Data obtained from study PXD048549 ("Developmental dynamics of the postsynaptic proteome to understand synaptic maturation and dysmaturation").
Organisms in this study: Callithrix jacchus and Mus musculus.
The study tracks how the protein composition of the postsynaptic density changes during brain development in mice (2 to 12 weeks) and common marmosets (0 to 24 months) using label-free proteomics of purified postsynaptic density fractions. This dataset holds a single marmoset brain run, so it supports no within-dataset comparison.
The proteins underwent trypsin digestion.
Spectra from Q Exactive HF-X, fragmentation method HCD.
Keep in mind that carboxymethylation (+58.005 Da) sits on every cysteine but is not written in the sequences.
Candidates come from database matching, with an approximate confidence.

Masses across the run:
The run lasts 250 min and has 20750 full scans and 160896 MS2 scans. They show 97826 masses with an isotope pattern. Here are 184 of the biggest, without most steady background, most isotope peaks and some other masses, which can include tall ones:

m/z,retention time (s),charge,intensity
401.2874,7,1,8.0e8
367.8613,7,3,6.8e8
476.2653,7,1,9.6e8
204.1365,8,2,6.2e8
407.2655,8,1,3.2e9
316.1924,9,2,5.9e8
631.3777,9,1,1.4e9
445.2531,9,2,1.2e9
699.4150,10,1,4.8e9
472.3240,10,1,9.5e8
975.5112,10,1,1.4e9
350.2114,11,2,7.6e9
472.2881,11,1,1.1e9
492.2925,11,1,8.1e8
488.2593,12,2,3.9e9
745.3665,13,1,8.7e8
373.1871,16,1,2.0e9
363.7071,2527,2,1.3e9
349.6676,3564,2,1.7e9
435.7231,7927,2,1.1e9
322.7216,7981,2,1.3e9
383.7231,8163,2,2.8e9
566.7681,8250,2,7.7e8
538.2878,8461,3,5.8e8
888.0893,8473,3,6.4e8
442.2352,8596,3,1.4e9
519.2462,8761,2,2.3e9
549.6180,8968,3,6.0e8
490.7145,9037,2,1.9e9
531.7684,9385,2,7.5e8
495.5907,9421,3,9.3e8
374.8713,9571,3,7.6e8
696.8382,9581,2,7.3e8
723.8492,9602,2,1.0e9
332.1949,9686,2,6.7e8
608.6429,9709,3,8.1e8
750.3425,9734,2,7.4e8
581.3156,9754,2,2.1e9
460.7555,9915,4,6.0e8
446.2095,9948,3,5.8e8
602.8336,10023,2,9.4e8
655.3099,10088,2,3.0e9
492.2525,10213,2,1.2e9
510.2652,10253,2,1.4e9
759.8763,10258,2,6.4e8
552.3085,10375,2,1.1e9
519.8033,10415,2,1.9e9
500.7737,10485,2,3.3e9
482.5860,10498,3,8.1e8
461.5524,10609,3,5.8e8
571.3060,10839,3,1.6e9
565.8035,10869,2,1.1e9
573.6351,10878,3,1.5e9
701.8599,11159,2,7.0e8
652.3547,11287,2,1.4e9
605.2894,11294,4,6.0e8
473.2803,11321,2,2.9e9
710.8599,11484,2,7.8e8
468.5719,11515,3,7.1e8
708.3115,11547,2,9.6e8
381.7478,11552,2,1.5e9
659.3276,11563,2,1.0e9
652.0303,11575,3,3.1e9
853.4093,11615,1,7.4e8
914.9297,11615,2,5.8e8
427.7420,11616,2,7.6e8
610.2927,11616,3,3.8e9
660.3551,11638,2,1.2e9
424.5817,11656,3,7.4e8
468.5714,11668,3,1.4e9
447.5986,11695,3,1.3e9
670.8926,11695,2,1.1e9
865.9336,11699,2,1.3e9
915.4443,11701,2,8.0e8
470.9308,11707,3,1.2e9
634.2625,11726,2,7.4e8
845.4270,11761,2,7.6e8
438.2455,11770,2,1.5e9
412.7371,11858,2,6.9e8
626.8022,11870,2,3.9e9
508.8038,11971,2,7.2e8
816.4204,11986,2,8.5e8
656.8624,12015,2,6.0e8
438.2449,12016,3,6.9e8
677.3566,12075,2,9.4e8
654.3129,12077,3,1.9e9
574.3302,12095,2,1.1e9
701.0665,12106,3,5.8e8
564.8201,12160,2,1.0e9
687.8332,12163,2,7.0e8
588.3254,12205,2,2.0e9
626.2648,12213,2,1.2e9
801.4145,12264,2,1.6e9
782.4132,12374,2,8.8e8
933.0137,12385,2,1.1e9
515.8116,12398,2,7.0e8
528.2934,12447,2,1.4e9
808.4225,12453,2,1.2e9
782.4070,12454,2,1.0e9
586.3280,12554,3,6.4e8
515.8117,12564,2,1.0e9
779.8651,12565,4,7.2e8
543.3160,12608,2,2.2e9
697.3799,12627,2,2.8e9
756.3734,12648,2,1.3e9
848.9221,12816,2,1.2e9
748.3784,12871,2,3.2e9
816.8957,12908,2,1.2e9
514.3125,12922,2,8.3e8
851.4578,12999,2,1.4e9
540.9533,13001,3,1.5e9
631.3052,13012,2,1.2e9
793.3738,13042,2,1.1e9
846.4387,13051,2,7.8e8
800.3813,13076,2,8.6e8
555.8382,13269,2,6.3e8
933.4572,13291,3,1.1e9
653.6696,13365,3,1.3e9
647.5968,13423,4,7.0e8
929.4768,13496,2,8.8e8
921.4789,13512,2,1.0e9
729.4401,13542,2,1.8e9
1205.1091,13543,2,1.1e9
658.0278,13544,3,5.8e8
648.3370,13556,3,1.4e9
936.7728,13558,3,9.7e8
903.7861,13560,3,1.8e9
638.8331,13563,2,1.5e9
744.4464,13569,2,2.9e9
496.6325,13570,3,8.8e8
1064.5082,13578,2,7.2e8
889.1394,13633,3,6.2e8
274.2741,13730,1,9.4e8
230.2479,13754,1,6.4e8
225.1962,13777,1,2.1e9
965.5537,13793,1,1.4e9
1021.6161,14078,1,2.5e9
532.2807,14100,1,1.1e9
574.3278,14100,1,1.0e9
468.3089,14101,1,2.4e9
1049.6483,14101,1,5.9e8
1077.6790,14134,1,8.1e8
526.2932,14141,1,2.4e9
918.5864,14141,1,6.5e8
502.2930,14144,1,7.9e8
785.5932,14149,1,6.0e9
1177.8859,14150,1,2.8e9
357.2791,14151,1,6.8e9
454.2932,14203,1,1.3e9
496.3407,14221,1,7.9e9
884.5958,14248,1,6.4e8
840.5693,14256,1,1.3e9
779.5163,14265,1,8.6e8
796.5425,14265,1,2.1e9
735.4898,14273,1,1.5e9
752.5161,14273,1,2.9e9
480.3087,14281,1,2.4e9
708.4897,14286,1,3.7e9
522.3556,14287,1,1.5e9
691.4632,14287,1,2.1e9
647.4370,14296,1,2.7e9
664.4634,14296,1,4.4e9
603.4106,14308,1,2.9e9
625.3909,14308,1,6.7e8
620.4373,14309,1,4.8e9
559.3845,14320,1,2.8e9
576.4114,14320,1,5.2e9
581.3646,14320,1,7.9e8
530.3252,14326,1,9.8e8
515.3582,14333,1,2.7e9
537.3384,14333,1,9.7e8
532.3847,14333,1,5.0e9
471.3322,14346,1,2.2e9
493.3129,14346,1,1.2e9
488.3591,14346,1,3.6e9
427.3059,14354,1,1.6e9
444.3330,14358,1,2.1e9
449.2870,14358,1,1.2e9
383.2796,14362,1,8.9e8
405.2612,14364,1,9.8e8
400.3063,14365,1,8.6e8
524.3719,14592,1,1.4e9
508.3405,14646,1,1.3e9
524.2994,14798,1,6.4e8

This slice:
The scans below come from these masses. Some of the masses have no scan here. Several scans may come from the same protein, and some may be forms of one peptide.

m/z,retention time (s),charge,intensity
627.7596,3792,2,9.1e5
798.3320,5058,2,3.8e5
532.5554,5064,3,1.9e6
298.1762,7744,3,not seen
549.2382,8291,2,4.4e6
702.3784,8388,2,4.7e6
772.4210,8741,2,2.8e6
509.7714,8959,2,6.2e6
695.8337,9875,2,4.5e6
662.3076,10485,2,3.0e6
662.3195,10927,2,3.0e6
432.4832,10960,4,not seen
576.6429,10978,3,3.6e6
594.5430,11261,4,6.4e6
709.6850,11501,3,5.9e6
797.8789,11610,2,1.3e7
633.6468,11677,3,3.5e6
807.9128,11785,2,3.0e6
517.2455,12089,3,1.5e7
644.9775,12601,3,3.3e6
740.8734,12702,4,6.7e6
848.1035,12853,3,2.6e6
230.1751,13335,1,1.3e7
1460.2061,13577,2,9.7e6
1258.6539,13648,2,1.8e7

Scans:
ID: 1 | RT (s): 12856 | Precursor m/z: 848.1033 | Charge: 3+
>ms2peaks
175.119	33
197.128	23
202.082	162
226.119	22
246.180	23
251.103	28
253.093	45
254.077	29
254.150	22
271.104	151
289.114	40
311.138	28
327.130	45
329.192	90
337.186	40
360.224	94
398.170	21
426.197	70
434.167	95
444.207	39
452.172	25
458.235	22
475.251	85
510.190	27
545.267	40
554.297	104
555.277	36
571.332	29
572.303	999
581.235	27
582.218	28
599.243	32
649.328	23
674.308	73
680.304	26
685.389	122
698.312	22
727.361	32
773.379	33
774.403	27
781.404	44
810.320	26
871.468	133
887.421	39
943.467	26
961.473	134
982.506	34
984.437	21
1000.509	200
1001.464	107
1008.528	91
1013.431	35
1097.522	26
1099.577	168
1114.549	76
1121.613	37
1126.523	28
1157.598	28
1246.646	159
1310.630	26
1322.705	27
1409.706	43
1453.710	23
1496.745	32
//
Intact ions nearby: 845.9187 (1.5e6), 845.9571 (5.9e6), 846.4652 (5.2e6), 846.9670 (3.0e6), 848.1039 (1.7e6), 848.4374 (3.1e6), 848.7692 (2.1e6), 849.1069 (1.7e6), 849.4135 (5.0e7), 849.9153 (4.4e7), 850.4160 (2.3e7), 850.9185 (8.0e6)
Fragment assignments: 175.119 y1; 329.192 y3; 458.235 y4; 545.267 y5; 674.308 y6; 773.379 y7; 887.421 y8; 1001.464 y9; 1114.549 y10; 510.190 b5; 961.473 b10; 1157.598 b12; 984.437 y9-NH3; 1097.522 y10-NH3; 943.467 b10-H2O; 649.328 b14-H2O^2; 254.150 PVG internal
Best hit: EGDAHPLGALPVGTLINNVESEPGR (confidence 99%)
Apparently also in the isolation window: NSSYFVEWIPNNVK (2+), giving 202.082 b2; 246.180 y2; 289.114 b3; 360.224 y3; 599.243 b5; 698.312 b6; 1013.431 b8; 1126.523 b9

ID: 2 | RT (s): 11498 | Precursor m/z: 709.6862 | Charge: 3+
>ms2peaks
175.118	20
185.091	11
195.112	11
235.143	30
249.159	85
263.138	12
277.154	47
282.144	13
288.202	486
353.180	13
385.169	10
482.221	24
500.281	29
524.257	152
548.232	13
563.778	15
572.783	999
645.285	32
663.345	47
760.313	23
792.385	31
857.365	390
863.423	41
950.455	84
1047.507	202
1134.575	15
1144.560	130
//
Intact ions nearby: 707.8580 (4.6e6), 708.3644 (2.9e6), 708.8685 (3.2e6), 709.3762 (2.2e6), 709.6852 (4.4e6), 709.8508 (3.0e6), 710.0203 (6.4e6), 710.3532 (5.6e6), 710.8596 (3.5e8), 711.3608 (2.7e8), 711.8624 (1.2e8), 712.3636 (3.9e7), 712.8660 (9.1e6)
Fragment assignments: 1134.575 y10; 263.138 b2; 235.143 a2
Best hit: YVISETYHPLEGNSVYQK (confidence 45%)

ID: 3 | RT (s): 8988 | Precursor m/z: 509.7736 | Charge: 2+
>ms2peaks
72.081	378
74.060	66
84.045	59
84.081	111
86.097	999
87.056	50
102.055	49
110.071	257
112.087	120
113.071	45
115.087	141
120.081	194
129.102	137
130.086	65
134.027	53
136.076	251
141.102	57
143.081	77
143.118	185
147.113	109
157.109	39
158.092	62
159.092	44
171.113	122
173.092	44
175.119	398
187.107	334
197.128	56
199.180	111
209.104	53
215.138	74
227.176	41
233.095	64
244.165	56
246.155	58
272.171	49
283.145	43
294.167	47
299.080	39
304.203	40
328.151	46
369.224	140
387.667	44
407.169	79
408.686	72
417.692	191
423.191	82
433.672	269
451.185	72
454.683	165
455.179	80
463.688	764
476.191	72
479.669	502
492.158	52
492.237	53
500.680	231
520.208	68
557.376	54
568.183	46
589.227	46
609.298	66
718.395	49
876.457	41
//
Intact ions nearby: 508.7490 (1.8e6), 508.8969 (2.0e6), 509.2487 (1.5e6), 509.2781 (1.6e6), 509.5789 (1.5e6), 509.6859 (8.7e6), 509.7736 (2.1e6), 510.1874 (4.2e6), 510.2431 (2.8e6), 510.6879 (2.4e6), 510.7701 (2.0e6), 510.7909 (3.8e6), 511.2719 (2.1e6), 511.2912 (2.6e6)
Fragment assignments: 175.119 y1; 557.376 y5; 718.395 y6; 876.457 y8; 143.081 b2; 157.109 y1-H2O; 158.092 y1-NH3; 115.087 a2; 72.081 imm V; 74.060 imm T; 86.097 imm L/I; 112.087 imm R-NH3
Best hit: AAGTCGVLLR (confidence 90%)

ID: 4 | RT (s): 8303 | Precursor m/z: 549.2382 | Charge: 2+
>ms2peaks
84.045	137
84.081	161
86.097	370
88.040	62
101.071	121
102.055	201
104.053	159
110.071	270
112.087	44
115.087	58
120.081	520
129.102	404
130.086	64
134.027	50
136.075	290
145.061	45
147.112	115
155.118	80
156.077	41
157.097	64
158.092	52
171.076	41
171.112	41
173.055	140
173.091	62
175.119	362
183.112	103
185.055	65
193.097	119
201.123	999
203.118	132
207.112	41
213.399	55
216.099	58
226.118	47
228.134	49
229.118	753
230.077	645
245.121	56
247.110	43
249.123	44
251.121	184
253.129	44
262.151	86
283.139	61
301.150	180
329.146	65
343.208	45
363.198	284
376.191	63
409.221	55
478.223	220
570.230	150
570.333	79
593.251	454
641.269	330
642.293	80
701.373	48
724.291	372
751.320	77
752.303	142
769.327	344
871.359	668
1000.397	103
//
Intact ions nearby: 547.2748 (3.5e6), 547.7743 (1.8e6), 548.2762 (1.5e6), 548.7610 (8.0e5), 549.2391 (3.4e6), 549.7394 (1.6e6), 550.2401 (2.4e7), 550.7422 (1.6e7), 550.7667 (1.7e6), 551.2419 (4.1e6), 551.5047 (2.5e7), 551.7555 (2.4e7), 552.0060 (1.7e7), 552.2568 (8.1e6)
Fragment assignments: 175.119 y1; 262.151 y2; 409.221 y3; 570.230 y4; 641.269 y5; 769.327 y6; 173.055 b2; 230.077 b3; 329.146 b4; 158.092 y1-NH3; 245.121 y2-NH3; 751.320 y6-H2O; 752.303 y6-NH3; 88.040 a1; 145.061 a2; 301.150 a4; 84.045 imm Q-NH3; 101.071 imm Q; 112.087 imm R-NH3; 120.081 imm F
Best hit: DGGVQACFSR (confidence 99%)

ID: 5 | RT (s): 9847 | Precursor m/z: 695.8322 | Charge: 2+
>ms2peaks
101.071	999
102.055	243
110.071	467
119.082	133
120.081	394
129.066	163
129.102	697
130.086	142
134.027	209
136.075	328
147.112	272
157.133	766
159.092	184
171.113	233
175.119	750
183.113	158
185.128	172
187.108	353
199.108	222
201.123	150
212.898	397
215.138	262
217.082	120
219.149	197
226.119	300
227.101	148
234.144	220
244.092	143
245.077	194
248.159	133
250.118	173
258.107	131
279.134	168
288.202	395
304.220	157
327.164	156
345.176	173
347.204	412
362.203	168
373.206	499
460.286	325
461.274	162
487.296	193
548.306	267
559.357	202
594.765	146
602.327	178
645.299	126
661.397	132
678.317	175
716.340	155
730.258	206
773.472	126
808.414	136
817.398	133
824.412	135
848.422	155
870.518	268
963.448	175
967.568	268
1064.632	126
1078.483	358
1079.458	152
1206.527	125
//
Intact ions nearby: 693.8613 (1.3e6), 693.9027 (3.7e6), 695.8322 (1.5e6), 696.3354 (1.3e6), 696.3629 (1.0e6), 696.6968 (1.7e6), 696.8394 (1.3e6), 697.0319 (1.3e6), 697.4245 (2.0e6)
Fragment assignments: 175.119 y1; 347.204 y3; 460.286 y4; 559.357 y5; 848.422 y7; 963.448 y8; 1078.483 y9; 1206.527 y10; 185.128 b2; 594.765 y10-H2O^2; 157.133 a2; 101.071 imm Q
Best hit: AIQDDCQVITAR (confidence 99%)

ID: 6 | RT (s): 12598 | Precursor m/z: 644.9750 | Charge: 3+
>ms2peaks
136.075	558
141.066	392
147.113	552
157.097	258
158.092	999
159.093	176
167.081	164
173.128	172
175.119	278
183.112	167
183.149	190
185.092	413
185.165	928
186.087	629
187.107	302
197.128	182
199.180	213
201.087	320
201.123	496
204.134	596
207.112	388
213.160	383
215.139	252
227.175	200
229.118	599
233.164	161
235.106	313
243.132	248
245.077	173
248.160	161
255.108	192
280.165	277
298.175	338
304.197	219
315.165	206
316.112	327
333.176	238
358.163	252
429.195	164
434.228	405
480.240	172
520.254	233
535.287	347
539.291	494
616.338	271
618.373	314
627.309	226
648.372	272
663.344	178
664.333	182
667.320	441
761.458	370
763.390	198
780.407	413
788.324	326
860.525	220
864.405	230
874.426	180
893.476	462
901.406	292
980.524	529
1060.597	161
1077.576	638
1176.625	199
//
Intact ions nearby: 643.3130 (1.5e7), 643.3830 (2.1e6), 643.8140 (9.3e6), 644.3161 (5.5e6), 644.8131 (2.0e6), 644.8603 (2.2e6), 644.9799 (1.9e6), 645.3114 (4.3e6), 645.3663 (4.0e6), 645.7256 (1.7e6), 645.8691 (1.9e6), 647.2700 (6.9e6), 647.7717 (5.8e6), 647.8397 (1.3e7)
Fragment assignments: 147.113 y1; 204.134 y2; 333.176 y3; 480.240 y4; 627.309 y5; 788.324 y6; 901.406 y7; 874.426 y14^2; 186.087 b2; 187.107 y2-NH3; 315.165 y3-H2O; 255.108 b3-H2O; 158.092 a2
Best hit: NASFLEQNKLCFFEGK (confidence 99%)

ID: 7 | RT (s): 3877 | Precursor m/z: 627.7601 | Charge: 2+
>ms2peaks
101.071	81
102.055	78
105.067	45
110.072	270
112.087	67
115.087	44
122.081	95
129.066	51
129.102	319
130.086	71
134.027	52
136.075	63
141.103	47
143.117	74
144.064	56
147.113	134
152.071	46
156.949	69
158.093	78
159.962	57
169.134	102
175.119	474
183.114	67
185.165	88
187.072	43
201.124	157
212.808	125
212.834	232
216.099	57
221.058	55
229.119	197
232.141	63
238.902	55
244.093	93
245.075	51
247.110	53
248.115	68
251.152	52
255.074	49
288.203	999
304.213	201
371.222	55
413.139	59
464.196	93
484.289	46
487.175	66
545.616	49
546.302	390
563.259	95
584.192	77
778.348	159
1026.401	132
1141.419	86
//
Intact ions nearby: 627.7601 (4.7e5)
Fragment assignments: 175.119 y1; 464.196 y3; 563.259 y4; 778.348 y6; 1026.401 y8; 1141.419 y9; 229.119 b2; 158.093 y1-NH3; 201.124 a2; 101.071 imm Q; 112.087 imm R-NH3
Best hit: IDSCSQVCQR (confidence 99%)

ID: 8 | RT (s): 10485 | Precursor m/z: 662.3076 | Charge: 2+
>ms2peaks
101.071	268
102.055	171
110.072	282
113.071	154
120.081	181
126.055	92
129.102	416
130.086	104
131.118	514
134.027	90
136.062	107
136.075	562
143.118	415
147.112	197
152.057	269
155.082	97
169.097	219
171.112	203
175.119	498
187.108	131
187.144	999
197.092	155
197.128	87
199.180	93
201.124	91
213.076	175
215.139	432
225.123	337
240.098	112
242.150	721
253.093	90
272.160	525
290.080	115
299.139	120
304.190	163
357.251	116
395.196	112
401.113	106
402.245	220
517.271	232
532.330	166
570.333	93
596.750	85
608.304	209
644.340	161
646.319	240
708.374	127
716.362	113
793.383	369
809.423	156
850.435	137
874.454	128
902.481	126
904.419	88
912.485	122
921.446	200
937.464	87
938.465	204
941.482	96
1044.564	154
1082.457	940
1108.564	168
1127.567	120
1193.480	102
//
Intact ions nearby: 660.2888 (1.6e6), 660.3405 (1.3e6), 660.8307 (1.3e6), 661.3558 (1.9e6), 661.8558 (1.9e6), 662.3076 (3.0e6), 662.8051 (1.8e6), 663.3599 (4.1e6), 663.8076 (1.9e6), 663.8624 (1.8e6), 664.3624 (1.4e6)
Fragment assignments: 175.119 y1; 402.245 y3; 517.271 y4; 646.319 y5; 793.383 y6; 921.446 y7; 1082.457 y8; 242.150 b2; 904.419 y7-NH3; 1193.480 y9-NH3; 225.123 b2-NH3; 101.071 imm Q; 102.055 imm E; 120.081 imm F
Best hit: IQCQFEDLNR (confidence 99%)

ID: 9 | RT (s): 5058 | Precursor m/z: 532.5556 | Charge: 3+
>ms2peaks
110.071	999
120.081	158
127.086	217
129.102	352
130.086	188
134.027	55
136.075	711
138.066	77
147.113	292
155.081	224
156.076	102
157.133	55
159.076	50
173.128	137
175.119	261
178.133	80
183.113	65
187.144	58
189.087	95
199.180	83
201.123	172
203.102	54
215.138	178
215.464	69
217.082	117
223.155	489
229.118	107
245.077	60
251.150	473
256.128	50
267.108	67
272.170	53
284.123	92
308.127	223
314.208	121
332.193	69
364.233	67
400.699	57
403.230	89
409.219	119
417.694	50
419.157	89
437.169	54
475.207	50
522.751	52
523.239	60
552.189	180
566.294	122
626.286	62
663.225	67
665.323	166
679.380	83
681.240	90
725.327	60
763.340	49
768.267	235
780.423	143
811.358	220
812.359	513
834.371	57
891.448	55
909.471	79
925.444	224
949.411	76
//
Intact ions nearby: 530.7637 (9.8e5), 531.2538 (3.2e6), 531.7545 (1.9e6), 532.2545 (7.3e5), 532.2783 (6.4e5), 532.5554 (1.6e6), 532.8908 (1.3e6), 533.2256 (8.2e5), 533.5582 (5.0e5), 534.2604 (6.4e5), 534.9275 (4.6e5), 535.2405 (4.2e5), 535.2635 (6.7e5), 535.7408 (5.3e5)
Fragment assignments: 147.113 y1; 308.127 y2; 437.169 y3; 681.240 y5; 768.267 y6; 364.233 b3; 665.323 b6; 129.102 y1-H2O; 130.086 y1-NH3; 419.157 y3-H2O; 663.225 y5-H2O; 199.180 a2; 110.071 imm H; 136.075 imm Y
Best hit: IIHEDGYSEDECK (confidence 99%)
Apparently also in the isolation window: GPETLYAGQK (2+), giving 155.081 b2; 284.123 b3; 332.193 y3; 403.230 y4; 566.294 y5; 679.380 y6; 780.423 y7

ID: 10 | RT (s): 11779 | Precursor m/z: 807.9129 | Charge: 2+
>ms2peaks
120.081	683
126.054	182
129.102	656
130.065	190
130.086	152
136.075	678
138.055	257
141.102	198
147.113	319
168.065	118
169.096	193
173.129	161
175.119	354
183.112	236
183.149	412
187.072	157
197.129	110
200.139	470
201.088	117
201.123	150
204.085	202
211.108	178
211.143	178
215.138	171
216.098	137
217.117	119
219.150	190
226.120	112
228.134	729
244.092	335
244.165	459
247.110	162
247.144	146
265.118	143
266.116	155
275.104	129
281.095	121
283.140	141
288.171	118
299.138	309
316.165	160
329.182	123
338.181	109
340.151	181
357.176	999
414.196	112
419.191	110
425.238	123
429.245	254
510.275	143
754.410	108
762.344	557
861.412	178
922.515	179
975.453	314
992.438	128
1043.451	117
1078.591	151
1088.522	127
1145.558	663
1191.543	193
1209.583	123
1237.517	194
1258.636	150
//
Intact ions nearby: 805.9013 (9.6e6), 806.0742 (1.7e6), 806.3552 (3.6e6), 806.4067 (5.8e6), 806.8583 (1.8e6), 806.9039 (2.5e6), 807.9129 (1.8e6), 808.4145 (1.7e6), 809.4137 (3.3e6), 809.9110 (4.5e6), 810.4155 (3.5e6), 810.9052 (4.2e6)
Fragment assignments: 147.113 y1; 244.165 y2; 429.245 y4; 762.344 y7; 861.412 y8; 975.453 y9; 1145.558 y11; 1258.636 y12; 228.134 b2; 357.176 b3; 754.410 b7; 129.102 y1-H2O; 130.086 y1-NH3; 211.108 b2-NH3; 340.151 b3-NH3; 200.139 a2; 329.182 a3; 283.140 GQP internal; 414.196 NEIG internal
Best hit: LNEIGLNVSMDGQPK (confidence 99%)

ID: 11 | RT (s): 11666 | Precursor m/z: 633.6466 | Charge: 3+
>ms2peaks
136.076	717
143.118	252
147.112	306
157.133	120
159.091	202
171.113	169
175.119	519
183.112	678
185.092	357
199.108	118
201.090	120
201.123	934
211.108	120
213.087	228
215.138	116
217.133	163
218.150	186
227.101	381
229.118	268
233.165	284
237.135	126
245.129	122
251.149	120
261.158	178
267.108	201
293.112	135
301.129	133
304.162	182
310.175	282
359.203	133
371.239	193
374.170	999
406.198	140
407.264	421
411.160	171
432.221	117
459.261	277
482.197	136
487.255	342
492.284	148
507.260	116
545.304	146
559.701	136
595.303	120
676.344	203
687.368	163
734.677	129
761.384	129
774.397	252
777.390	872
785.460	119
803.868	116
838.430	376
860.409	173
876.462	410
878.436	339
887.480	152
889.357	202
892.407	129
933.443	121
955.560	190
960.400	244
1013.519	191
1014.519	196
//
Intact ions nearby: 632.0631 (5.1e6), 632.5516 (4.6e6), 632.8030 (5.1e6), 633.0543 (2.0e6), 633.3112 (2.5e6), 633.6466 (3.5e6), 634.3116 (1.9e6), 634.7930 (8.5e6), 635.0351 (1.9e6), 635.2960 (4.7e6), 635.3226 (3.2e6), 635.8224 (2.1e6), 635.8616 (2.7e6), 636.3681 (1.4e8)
Fragment assignments: 147.112 y1; 838.430 y7; 301.129 b2; 889.357 b8; 960.400 b9; 310.175 y5-NH3^2; 136.076 imm Y
Best hit: YHVDTSGEAVSDTLQFK picked at isotope +2 (confidence 35%); or DPFQESGLHLSPTAAEAK picked at isotope +1 (confidence 35%)
Another sequence also explains some of the peaks.

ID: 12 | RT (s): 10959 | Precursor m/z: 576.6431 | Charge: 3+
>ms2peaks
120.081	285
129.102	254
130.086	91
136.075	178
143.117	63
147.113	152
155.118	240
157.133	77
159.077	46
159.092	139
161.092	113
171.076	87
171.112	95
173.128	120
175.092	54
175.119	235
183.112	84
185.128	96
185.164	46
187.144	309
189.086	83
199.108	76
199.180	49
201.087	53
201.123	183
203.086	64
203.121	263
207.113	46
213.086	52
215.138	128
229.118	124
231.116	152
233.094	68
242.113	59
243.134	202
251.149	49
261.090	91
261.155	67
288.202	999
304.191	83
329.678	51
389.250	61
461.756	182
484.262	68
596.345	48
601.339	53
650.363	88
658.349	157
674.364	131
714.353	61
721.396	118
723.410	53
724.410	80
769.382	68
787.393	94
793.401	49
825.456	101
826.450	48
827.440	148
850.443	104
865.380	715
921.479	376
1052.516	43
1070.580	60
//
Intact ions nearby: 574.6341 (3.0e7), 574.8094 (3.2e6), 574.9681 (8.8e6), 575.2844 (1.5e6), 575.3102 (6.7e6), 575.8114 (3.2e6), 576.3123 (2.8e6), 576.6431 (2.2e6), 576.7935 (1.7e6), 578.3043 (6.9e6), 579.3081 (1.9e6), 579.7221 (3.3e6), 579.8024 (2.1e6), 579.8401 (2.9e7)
Fragment assignments: 147.113 y1; 261.155 y2; 389.250 y3; 658.349 y6; 329.678 y6^2; 787.393 y7; 1070.580 y10; 189.086 b2; 714.353 b7; 827.440 b8; 129.102 y1-H2O; 130.086 y1-NH3; 769.382 y7-H2O; 171.076 b2-H2O; 242.113 b3-H2O; 461.756 b9-H2O^2; 161.092 a2; 120.081 imm F
Best hit: TSAFHLGLIEGPDKNK picked at isotope +1 (confidence 99%)

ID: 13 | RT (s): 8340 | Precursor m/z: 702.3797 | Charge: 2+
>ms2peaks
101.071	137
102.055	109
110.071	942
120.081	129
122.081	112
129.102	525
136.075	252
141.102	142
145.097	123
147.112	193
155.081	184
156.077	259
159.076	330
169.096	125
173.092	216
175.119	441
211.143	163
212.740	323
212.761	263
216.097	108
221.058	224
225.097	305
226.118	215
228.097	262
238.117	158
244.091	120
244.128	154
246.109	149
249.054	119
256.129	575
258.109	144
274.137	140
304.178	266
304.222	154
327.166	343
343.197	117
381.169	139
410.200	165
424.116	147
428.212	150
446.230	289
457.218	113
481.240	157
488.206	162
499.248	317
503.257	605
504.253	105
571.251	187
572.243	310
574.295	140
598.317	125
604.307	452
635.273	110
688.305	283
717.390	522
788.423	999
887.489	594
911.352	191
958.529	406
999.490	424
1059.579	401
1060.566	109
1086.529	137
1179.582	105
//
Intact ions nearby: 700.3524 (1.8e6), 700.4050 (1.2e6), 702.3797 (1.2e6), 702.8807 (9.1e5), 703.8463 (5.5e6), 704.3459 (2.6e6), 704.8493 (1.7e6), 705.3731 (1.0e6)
Fragment assignments: 175.119 y1; 503.257 y5; 604.307 y6; 717.390 y7; 788.423 y8; 887.489 y9; 1059.579 y11; 173.092 b2; 274.137 b3; 446.230 b5; 958.529 b11; 155.081 b2-H2O; 256.129 b3-H2O; 327.166 b4-H2O; 428.212 b5-H2O; 499.248 b6-H2O; 598.317 b7-H2O; 145.097 a2; 159.076 TG internal; 226.118 ATA-H2O internal; 244.128 ATA internal; 343.197 ATAV internal
Best hit: ATTATAVALTGPSSR (confidence 99%)

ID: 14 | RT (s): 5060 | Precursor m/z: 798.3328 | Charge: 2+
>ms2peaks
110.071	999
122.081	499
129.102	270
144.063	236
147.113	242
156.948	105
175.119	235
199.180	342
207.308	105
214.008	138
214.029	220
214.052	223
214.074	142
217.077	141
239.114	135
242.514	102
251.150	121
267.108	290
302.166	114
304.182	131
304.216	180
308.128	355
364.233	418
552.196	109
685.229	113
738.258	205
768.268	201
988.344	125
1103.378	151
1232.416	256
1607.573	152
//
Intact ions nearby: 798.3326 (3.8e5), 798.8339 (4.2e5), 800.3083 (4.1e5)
Same neutral mass as scan 9, at another charge and at about the same time. The peaks in common include scan 9's b3, y1, y2 and y6.
Fragment assignments: 147.113 y1; 308.128 y2; 552.196 y4; 768.268 y6; 988.344 y8; 1103.378 y9; 1232.416 y10; 364.233 b3; 129.102 y1-H2O; 199.180 a2; 239.114 HE-CO internal; 251.150 IH internal; 267.108 HE internal; 110.071 imm H
Best hit: IIHEDGYSEDECK (confidence 99%)

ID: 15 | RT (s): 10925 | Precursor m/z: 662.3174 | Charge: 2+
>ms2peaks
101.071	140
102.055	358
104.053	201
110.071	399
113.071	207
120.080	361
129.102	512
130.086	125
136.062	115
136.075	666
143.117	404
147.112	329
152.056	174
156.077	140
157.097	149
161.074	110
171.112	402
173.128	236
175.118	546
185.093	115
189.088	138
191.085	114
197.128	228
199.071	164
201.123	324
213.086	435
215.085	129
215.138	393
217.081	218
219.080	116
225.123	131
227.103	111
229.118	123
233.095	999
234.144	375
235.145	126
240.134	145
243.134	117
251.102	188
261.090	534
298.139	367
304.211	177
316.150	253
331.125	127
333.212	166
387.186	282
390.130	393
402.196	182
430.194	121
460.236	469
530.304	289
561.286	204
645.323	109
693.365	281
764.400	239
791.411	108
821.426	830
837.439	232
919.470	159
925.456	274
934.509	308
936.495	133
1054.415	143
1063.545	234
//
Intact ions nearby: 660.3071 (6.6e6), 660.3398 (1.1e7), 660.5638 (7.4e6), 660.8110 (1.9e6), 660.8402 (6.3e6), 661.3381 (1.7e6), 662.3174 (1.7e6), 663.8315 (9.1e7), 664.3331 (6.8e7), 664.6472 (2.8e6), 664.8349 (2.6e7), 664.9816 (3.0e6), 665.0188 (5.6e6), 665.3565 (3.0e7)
Fragment assignments: 175.118 y1; 530.304 y5; 693.365 y6; 764.400 y7; 821.426 y8; 934.509 y9; 1063.545 y10; 261.090 b2; 390.130 b3; 233.095 a2; 101.071 imm Q; 102.055 imm E; 136.075 imm Y
Best hit: CVELGAYGQAVR (confidence 90%)

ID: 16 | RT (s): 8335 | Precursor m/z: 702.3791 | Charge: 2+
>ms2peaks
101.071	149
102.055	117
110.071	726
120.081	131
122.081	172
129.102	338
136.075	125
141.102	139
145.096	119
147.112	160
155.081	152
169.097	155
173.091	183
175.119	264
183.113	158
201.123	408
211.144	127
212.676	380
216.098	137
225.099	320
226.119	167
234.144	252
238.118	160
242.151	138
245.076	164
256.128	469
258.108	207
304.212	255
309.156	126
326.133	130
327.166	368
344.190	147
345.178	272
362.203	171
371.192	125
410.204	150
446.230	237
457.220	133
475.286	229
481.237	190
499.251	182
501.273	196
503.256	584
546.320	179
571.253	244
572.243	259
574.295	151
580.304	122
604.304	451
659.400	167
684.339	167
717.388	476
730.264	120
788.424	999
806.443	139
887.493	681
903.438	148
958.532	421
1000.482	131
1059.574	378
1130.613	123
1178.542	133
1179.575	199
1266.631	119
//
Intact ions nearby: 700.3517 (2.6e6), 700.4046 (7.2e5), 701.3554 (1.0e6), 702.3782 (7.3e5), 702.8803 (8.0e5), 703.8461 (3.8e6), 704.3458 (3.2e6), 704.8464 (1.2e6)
The same precursor as scan 13 and at about the same time. Recurring here: scan 13's b2, y1, y5, y6, y7, y8, y9 and y11.
Fragment assignments: 175.119 y1; 503.256 y5; 604.304 y6; 717.388 y7; 788.424 y8; 887.493 y9; 1059.574 y11; 1130.613 y12; 173.091 b2; 345.178 b4; 155.081 b2-H2O; 256.128 b3-H2O; 327.166 b4-H2O; 499.251 b6-H2O; 145.096 a2; 242.151 AVA internal
Best hit: ATTATAVALTGPSSR (confidence 99%)

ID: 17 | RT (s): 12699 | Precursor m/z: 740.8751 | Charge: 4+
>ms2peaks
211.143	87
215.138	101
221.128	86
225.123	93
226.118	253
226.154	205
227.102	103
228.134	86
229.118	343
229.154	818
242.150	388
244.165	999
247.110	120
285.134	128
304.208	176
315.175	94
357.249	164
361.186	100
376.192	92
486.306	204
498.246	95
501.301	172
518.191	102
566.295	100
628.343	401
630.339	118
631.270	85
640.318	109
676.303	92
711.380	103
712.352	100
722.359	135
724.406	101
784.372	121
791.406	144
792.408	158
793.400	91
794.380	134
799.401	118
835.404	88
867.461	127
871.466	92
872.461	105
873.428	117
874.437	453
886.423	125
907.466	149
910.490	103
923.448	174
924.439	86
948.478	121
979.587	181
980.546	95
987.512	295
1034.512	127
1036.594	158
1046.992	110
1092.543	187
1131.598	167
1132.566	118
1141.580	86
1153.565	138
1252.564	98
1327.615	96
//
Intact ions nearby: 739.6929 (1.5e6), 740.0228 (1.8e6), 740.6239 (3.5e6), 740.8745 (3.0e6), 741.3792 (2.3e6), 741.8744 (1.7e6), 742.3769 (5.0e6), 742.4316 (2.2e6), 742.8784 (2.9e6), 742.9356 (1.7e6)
Fragment assignments: 244.165 y2; 357.249 y3; 874.437 y7; 987.512 y8; 1046.992 y17^2; 712.352 y23^4; 242.150 b2; 640.318 b5; 784.372 b13^2; 1252.564 b20^2; 835.404 b20^3; 226.154 y2-H2O; 225.123 b2-NH3; 722.359 b6-NH3; 361.186 b6-H2O^2; 1034.512 b17-H2O^2; 498.246 FHNV internal; 518.191 CQEV internal
Best hit: LQFHNVKPECLEAYNKICQEVLPK picked at isotope +1 (confidence 90%)

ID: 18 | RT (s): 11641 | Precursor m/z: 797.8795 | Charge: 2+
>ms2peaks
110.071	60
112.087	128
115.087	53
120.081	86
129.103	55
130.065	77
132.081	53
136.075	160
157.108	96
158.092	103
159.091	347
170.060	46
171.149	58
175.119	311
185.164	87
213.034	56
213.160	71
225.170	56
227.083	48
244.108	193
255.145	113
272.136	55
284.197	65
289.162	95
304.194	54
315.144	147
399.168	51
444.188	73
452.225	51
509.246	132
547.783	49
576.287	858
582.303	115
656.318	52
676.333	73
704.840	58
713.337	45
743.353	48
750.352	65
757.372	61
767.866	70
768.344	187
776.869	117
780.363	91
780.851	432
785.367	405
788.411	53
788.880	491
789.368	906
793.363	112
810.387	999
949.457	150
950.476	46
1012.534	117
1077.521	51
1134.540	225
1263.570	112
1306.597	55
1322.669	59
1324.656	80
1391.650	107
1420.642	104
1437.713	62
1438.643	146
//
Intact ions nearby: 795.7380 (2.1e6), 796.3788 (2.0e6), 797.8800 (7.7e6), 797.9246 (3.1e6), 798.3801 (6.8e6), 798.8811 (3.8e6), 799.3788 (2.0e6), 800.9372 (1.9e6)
Fragment assignments: 175.119 y1; 289.162 y3; 452.225 y4; 509.246 y5; 676.333 y13^2; 1306.597 b13; 1420.642 b15; 157.108 y1-H2O; 158.092 y1-NH3; 272.136 y3-NH3; 788.880 precursor-H2O^2; 789.368 precursor-NH3^2; 112.087 imm R-NH3; 136.075 imm Y
Best hit: DGAVVTGLPM[Oxidation]EGYGGR (confidence 55%)

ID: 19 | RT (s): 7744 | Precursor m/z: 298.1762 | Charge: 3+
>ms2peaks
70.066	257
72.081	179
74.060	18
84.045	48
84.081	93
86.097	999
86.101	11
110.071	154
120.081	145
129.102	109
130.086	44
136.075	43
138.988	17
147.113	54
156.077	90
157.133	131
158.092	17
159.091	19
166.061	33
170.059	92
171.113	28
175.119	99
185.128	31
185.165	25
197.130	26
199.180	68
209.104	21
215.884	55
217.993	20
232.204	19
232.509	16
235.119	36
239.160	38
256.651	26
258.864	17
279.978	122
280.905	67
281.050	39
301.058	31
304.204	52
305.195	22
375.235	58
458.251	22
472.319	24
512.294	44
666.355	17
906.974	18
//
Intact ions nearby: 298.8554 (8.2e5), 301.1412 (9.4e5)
Fragment assignments: -
Best hit: unassigned

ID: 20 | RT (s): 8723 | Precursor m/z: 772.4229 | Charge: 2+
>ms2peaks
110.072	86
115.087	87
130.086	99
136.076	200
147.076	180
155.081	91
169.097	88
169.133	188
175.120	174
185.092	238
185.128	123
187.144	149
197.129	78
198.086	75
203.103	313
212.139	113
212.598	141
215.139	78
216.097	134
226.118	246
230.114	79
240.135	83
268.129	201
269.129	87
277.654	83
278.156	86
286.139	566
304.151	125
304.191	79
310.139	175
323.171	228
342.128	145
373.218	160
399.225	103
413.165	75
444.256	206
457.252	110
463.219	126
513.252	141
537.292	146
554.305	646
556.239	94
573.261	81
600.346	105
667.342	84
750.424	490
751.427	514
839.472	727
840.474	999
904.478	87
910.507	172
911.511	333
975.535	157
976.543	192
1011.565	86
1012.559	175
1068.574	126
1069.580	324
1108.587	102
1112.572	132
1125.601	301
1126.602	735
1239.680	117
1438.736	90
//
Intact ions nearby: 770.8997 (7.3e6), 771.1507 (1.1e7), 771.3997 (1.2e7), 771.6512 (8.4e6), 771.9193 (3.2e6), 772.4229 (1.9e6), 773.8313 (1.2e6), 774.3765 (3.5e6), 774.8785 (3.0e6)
Fragment assignments: 175.120 y1; 373.218 y3; 444.256 y4; 600.346 y6; 839.472 y9; 910.507 y10; 1011.565 y11; 1068.574 y12; 1125.601 y13; 203.103 b2; 304.151 b3; 554.305 y13-H2O^2; 185.092 b2-H2O; 286.139 b3-H2O; 399.225 b4-H2O; 198.086 GGT-H2O internal; 216.097 GGT internal; 230.114 GTA internal; 240.135 APA internal; 840.474 y9 M+1; 911.511 y10 M+1; 1069.580 y12 M+1; 1126.602 y13 M+1
Best hit: TTTLGGTAPAAGVAPTR picked at isotope +2 (confidence 99%)

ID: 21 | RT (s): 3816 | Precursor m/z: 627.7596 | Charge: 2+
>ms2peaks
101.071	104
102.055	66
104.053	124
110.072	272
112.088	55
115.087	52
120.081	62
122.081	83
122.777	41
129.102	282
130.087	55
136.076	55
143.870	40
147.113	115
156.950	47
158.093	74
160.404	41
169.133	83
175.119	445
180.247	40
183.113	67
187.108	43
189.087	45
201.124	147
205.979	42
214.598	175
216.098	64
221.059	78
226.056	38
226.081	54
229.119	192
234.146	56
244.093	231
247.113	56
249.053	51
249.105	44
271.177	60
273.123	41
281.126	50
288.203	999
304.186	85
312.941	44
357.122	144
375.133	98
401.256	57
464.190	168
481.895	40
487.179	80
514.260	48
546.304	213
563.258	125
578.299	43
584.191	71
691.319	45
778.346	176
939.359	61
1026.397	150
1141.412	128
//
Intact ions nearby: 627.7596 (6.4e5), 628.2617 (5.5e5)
The same precursor as scan 7. The peaks in common include that scan's b2, y1, y3, y4, y6, y8 and y9.
Fragment assignments: 175.119 y1; 464.190 y3; 563.258 y4; 691.319 y5; 778.346 y6; 939.359 y7; 1026.397 y8; 1141.412 y9; 229.119 b2; 158.093 y1-NH3; 201.124 a2; 101.071 imm Q; 112.088 imm R-NH3
Best hit: IDSCSQVCQR (confidence 99%)

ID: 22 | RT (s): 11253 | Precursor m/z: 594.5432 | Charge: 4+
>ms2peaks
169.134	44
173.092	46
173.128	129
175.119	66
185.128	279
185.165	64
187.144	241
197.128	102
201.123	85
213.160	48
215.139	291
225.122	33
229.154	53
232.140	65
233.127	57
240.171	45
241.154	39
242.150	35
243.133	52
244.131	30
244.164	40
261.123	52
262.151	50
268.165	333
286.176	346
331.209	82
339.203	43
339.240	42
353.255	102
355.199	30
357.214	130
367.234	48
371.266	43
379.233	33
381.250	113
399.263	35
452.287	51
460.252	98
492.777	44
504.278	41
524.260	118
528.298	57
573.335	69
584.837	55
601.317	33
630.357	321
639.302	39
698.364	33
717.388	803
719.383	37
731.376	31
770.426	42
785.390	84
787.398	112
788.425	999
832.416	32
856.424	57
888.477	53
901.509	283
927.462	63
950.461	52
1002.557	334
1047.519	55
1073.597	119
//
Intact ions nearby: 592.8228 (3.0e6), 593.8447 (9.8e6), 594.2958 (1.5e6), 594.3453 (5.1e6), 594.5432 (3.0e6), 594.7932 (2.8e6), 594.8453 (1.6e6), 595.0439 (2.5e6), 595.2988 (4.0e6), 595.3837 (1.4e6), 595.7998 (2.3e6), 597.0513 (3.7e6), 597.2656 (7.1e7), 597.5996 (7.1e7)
Fragment assignments: 175.119 y1; 262.151 y2; 504.278 y4; 698.364 y6; 785.390 y7; 856.424 y8; 927.462 y9; 243.133 b2; 244.131 y4-NH3^2; 225.122 b2-H2O; 215.139 a2
Best hit: ELSIEVQDKDYQAASGHLESR (confidence 90%)
Apparently also in the isolation window: IATLASGLEVGR (2+), giving 185.128 b2; 232.140 y2; 286.176 b3; 331.209 y3; 399.263 b4; 460.252 y4; 573.335 y5; 630.357 y6; 717.388 y7; 788.425 y8; 901.509 y9; 1002.557 y10; 1073.597 y11

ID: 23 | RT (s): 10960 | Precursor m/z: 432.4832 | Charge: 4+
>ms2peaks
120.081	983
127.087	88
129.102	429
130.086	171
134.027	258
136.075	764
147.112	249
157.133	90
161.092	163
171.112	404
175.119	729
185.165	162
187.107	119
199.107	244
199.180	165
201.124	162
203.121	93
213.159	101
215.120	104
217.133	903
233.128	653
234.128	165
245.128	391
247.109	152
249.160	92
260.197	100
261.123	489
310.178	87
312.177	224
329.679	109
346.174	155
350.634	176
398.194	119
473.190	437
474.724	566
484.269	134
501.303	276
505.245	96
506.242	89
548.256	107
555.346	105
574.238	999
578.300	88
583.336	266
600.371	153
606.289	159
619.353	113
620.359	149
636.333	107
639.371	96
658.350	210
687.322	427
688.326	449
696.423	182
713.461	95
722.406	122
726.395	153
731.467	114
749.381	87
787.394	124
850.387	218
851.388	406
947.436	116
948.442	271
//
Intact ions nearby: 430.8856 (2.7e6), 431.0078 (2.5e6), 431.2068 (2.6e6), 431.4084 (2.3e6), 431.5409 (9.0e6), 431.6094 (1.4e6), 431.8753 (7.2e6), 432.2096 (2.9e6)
Fragment assignments: 147.112 y1; 658.350 y6; 329.679 y6^2; 787.394 y7; 129.102 y1-H2O; 130.086 y1-NH3; 583.336 y11-H2O^2; 161.092 a2; 120.081 imm F
Best hit: TSAFHLGLIEGPDKNK (confidence 60%)
Apparently also in the isolation window: TPFPYITCHR (3+), giving 175.119 y1; 199.107 b2; 312.177 y2; 346.174 b3; 473.190 y3; 574.238 y4; 606.289 b5; 687.322 y5; 850.387 y6; 947.436 y7

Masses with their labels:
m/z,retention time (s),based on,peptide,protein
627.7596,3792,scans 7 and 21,IDSCSQVCQR,MAP4
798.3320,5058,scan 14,IIHEDGYSEDECK,GNAI3
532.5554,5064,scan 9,IIHEDGYSEDECK,GNAI3
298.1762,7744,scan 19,unknown,-
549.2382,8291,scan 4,DGGVQACFSR,GNAI3
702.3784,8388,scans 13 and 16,ATTATAVALTGPSSR,MAP4
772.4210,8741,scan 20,TTTLGGTAPAAGVAPTR picked at isotope +2,MAP4
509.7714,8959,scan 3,AAGTCGVLLR,Mrpl2
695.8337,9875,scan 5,AIQDDCQVITAR,VPS51
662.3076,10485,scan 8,IQCQFEDLNR,GNAI3
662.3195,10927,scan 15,CVELGAYGQAVR,VPS51
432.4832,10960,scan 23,TSAFHLGLIEGPDKNK (uncertain),"MAP4, if the peptide is right"
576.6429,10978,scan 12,TSAFHLGLIEGPDKNK picked at isotope +1,MAP4
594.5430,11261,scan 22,ELSIEVQDKDYQAASGHLESR,MAP4
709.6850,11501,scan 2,YVISETYHPLEGNSVYQK (only a guess),"MAP4, if the peptide is right"
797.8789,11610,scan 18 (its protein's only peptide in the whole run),DGAVVTGLPM[Oxidation]EGYGGR (uncertain),"Btnl2, if the peptide is right (rests on one peptide)"
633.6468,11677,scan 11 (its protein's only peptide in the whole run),YHVDTSGEAVSDTLQFK picked at isotope +2 (only a guess),"SUGP2, if the peptide is right (rests on one peptide)"
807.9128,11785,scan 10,LNEIGLNVSMDGQPK,MAP4
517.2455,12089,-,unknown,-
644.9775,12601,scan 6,NASFLEQNKLCFFEGK,MAP4
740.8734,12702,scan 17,LQFHNVKPECLEAYNKICQEVLPK picked at isotope +1,GBAS
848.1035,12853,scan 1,EGDAHPLGALPVGTLINNVESEPGR,Mrpl2
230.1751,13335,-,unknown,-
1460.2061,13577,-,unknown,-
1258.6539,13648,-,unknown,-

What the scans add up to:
- Scans 1 and 3: 2 peptides of Large ribosomal subunit protein uL2m (Mrpl2, Q9D773, Mus musculus). These scans cover residues 179-203 and 210-219 of its 306 residues.
- Scans 4, 8, 9 and 14: 3 peptides of G protein subunit alpha i3 (GNAI3, F7IH31). These scans cover residues 55-67, 133-142 and 303-312 of its 354 residues.
- Scans 5 and 15: 2 peptides of Vacuolar protein sorting-associated protein 51 homolog (VPS51, F7CJS3). These scans cover residues 190-201 and 221-232 of its 782 residues.
- Scans 6, 7, 10, 12, 13, 16, 20, 21 and 22: 7 peptides of Microtubule-associated protein (MAP4, A0A2R8MVB5). These scans cover residues 48-62, 68-83, 87-107, 126-141, 446-455, 562-576 and 604-620 of its 829 residues. Scans 2 and 23 may belong here too.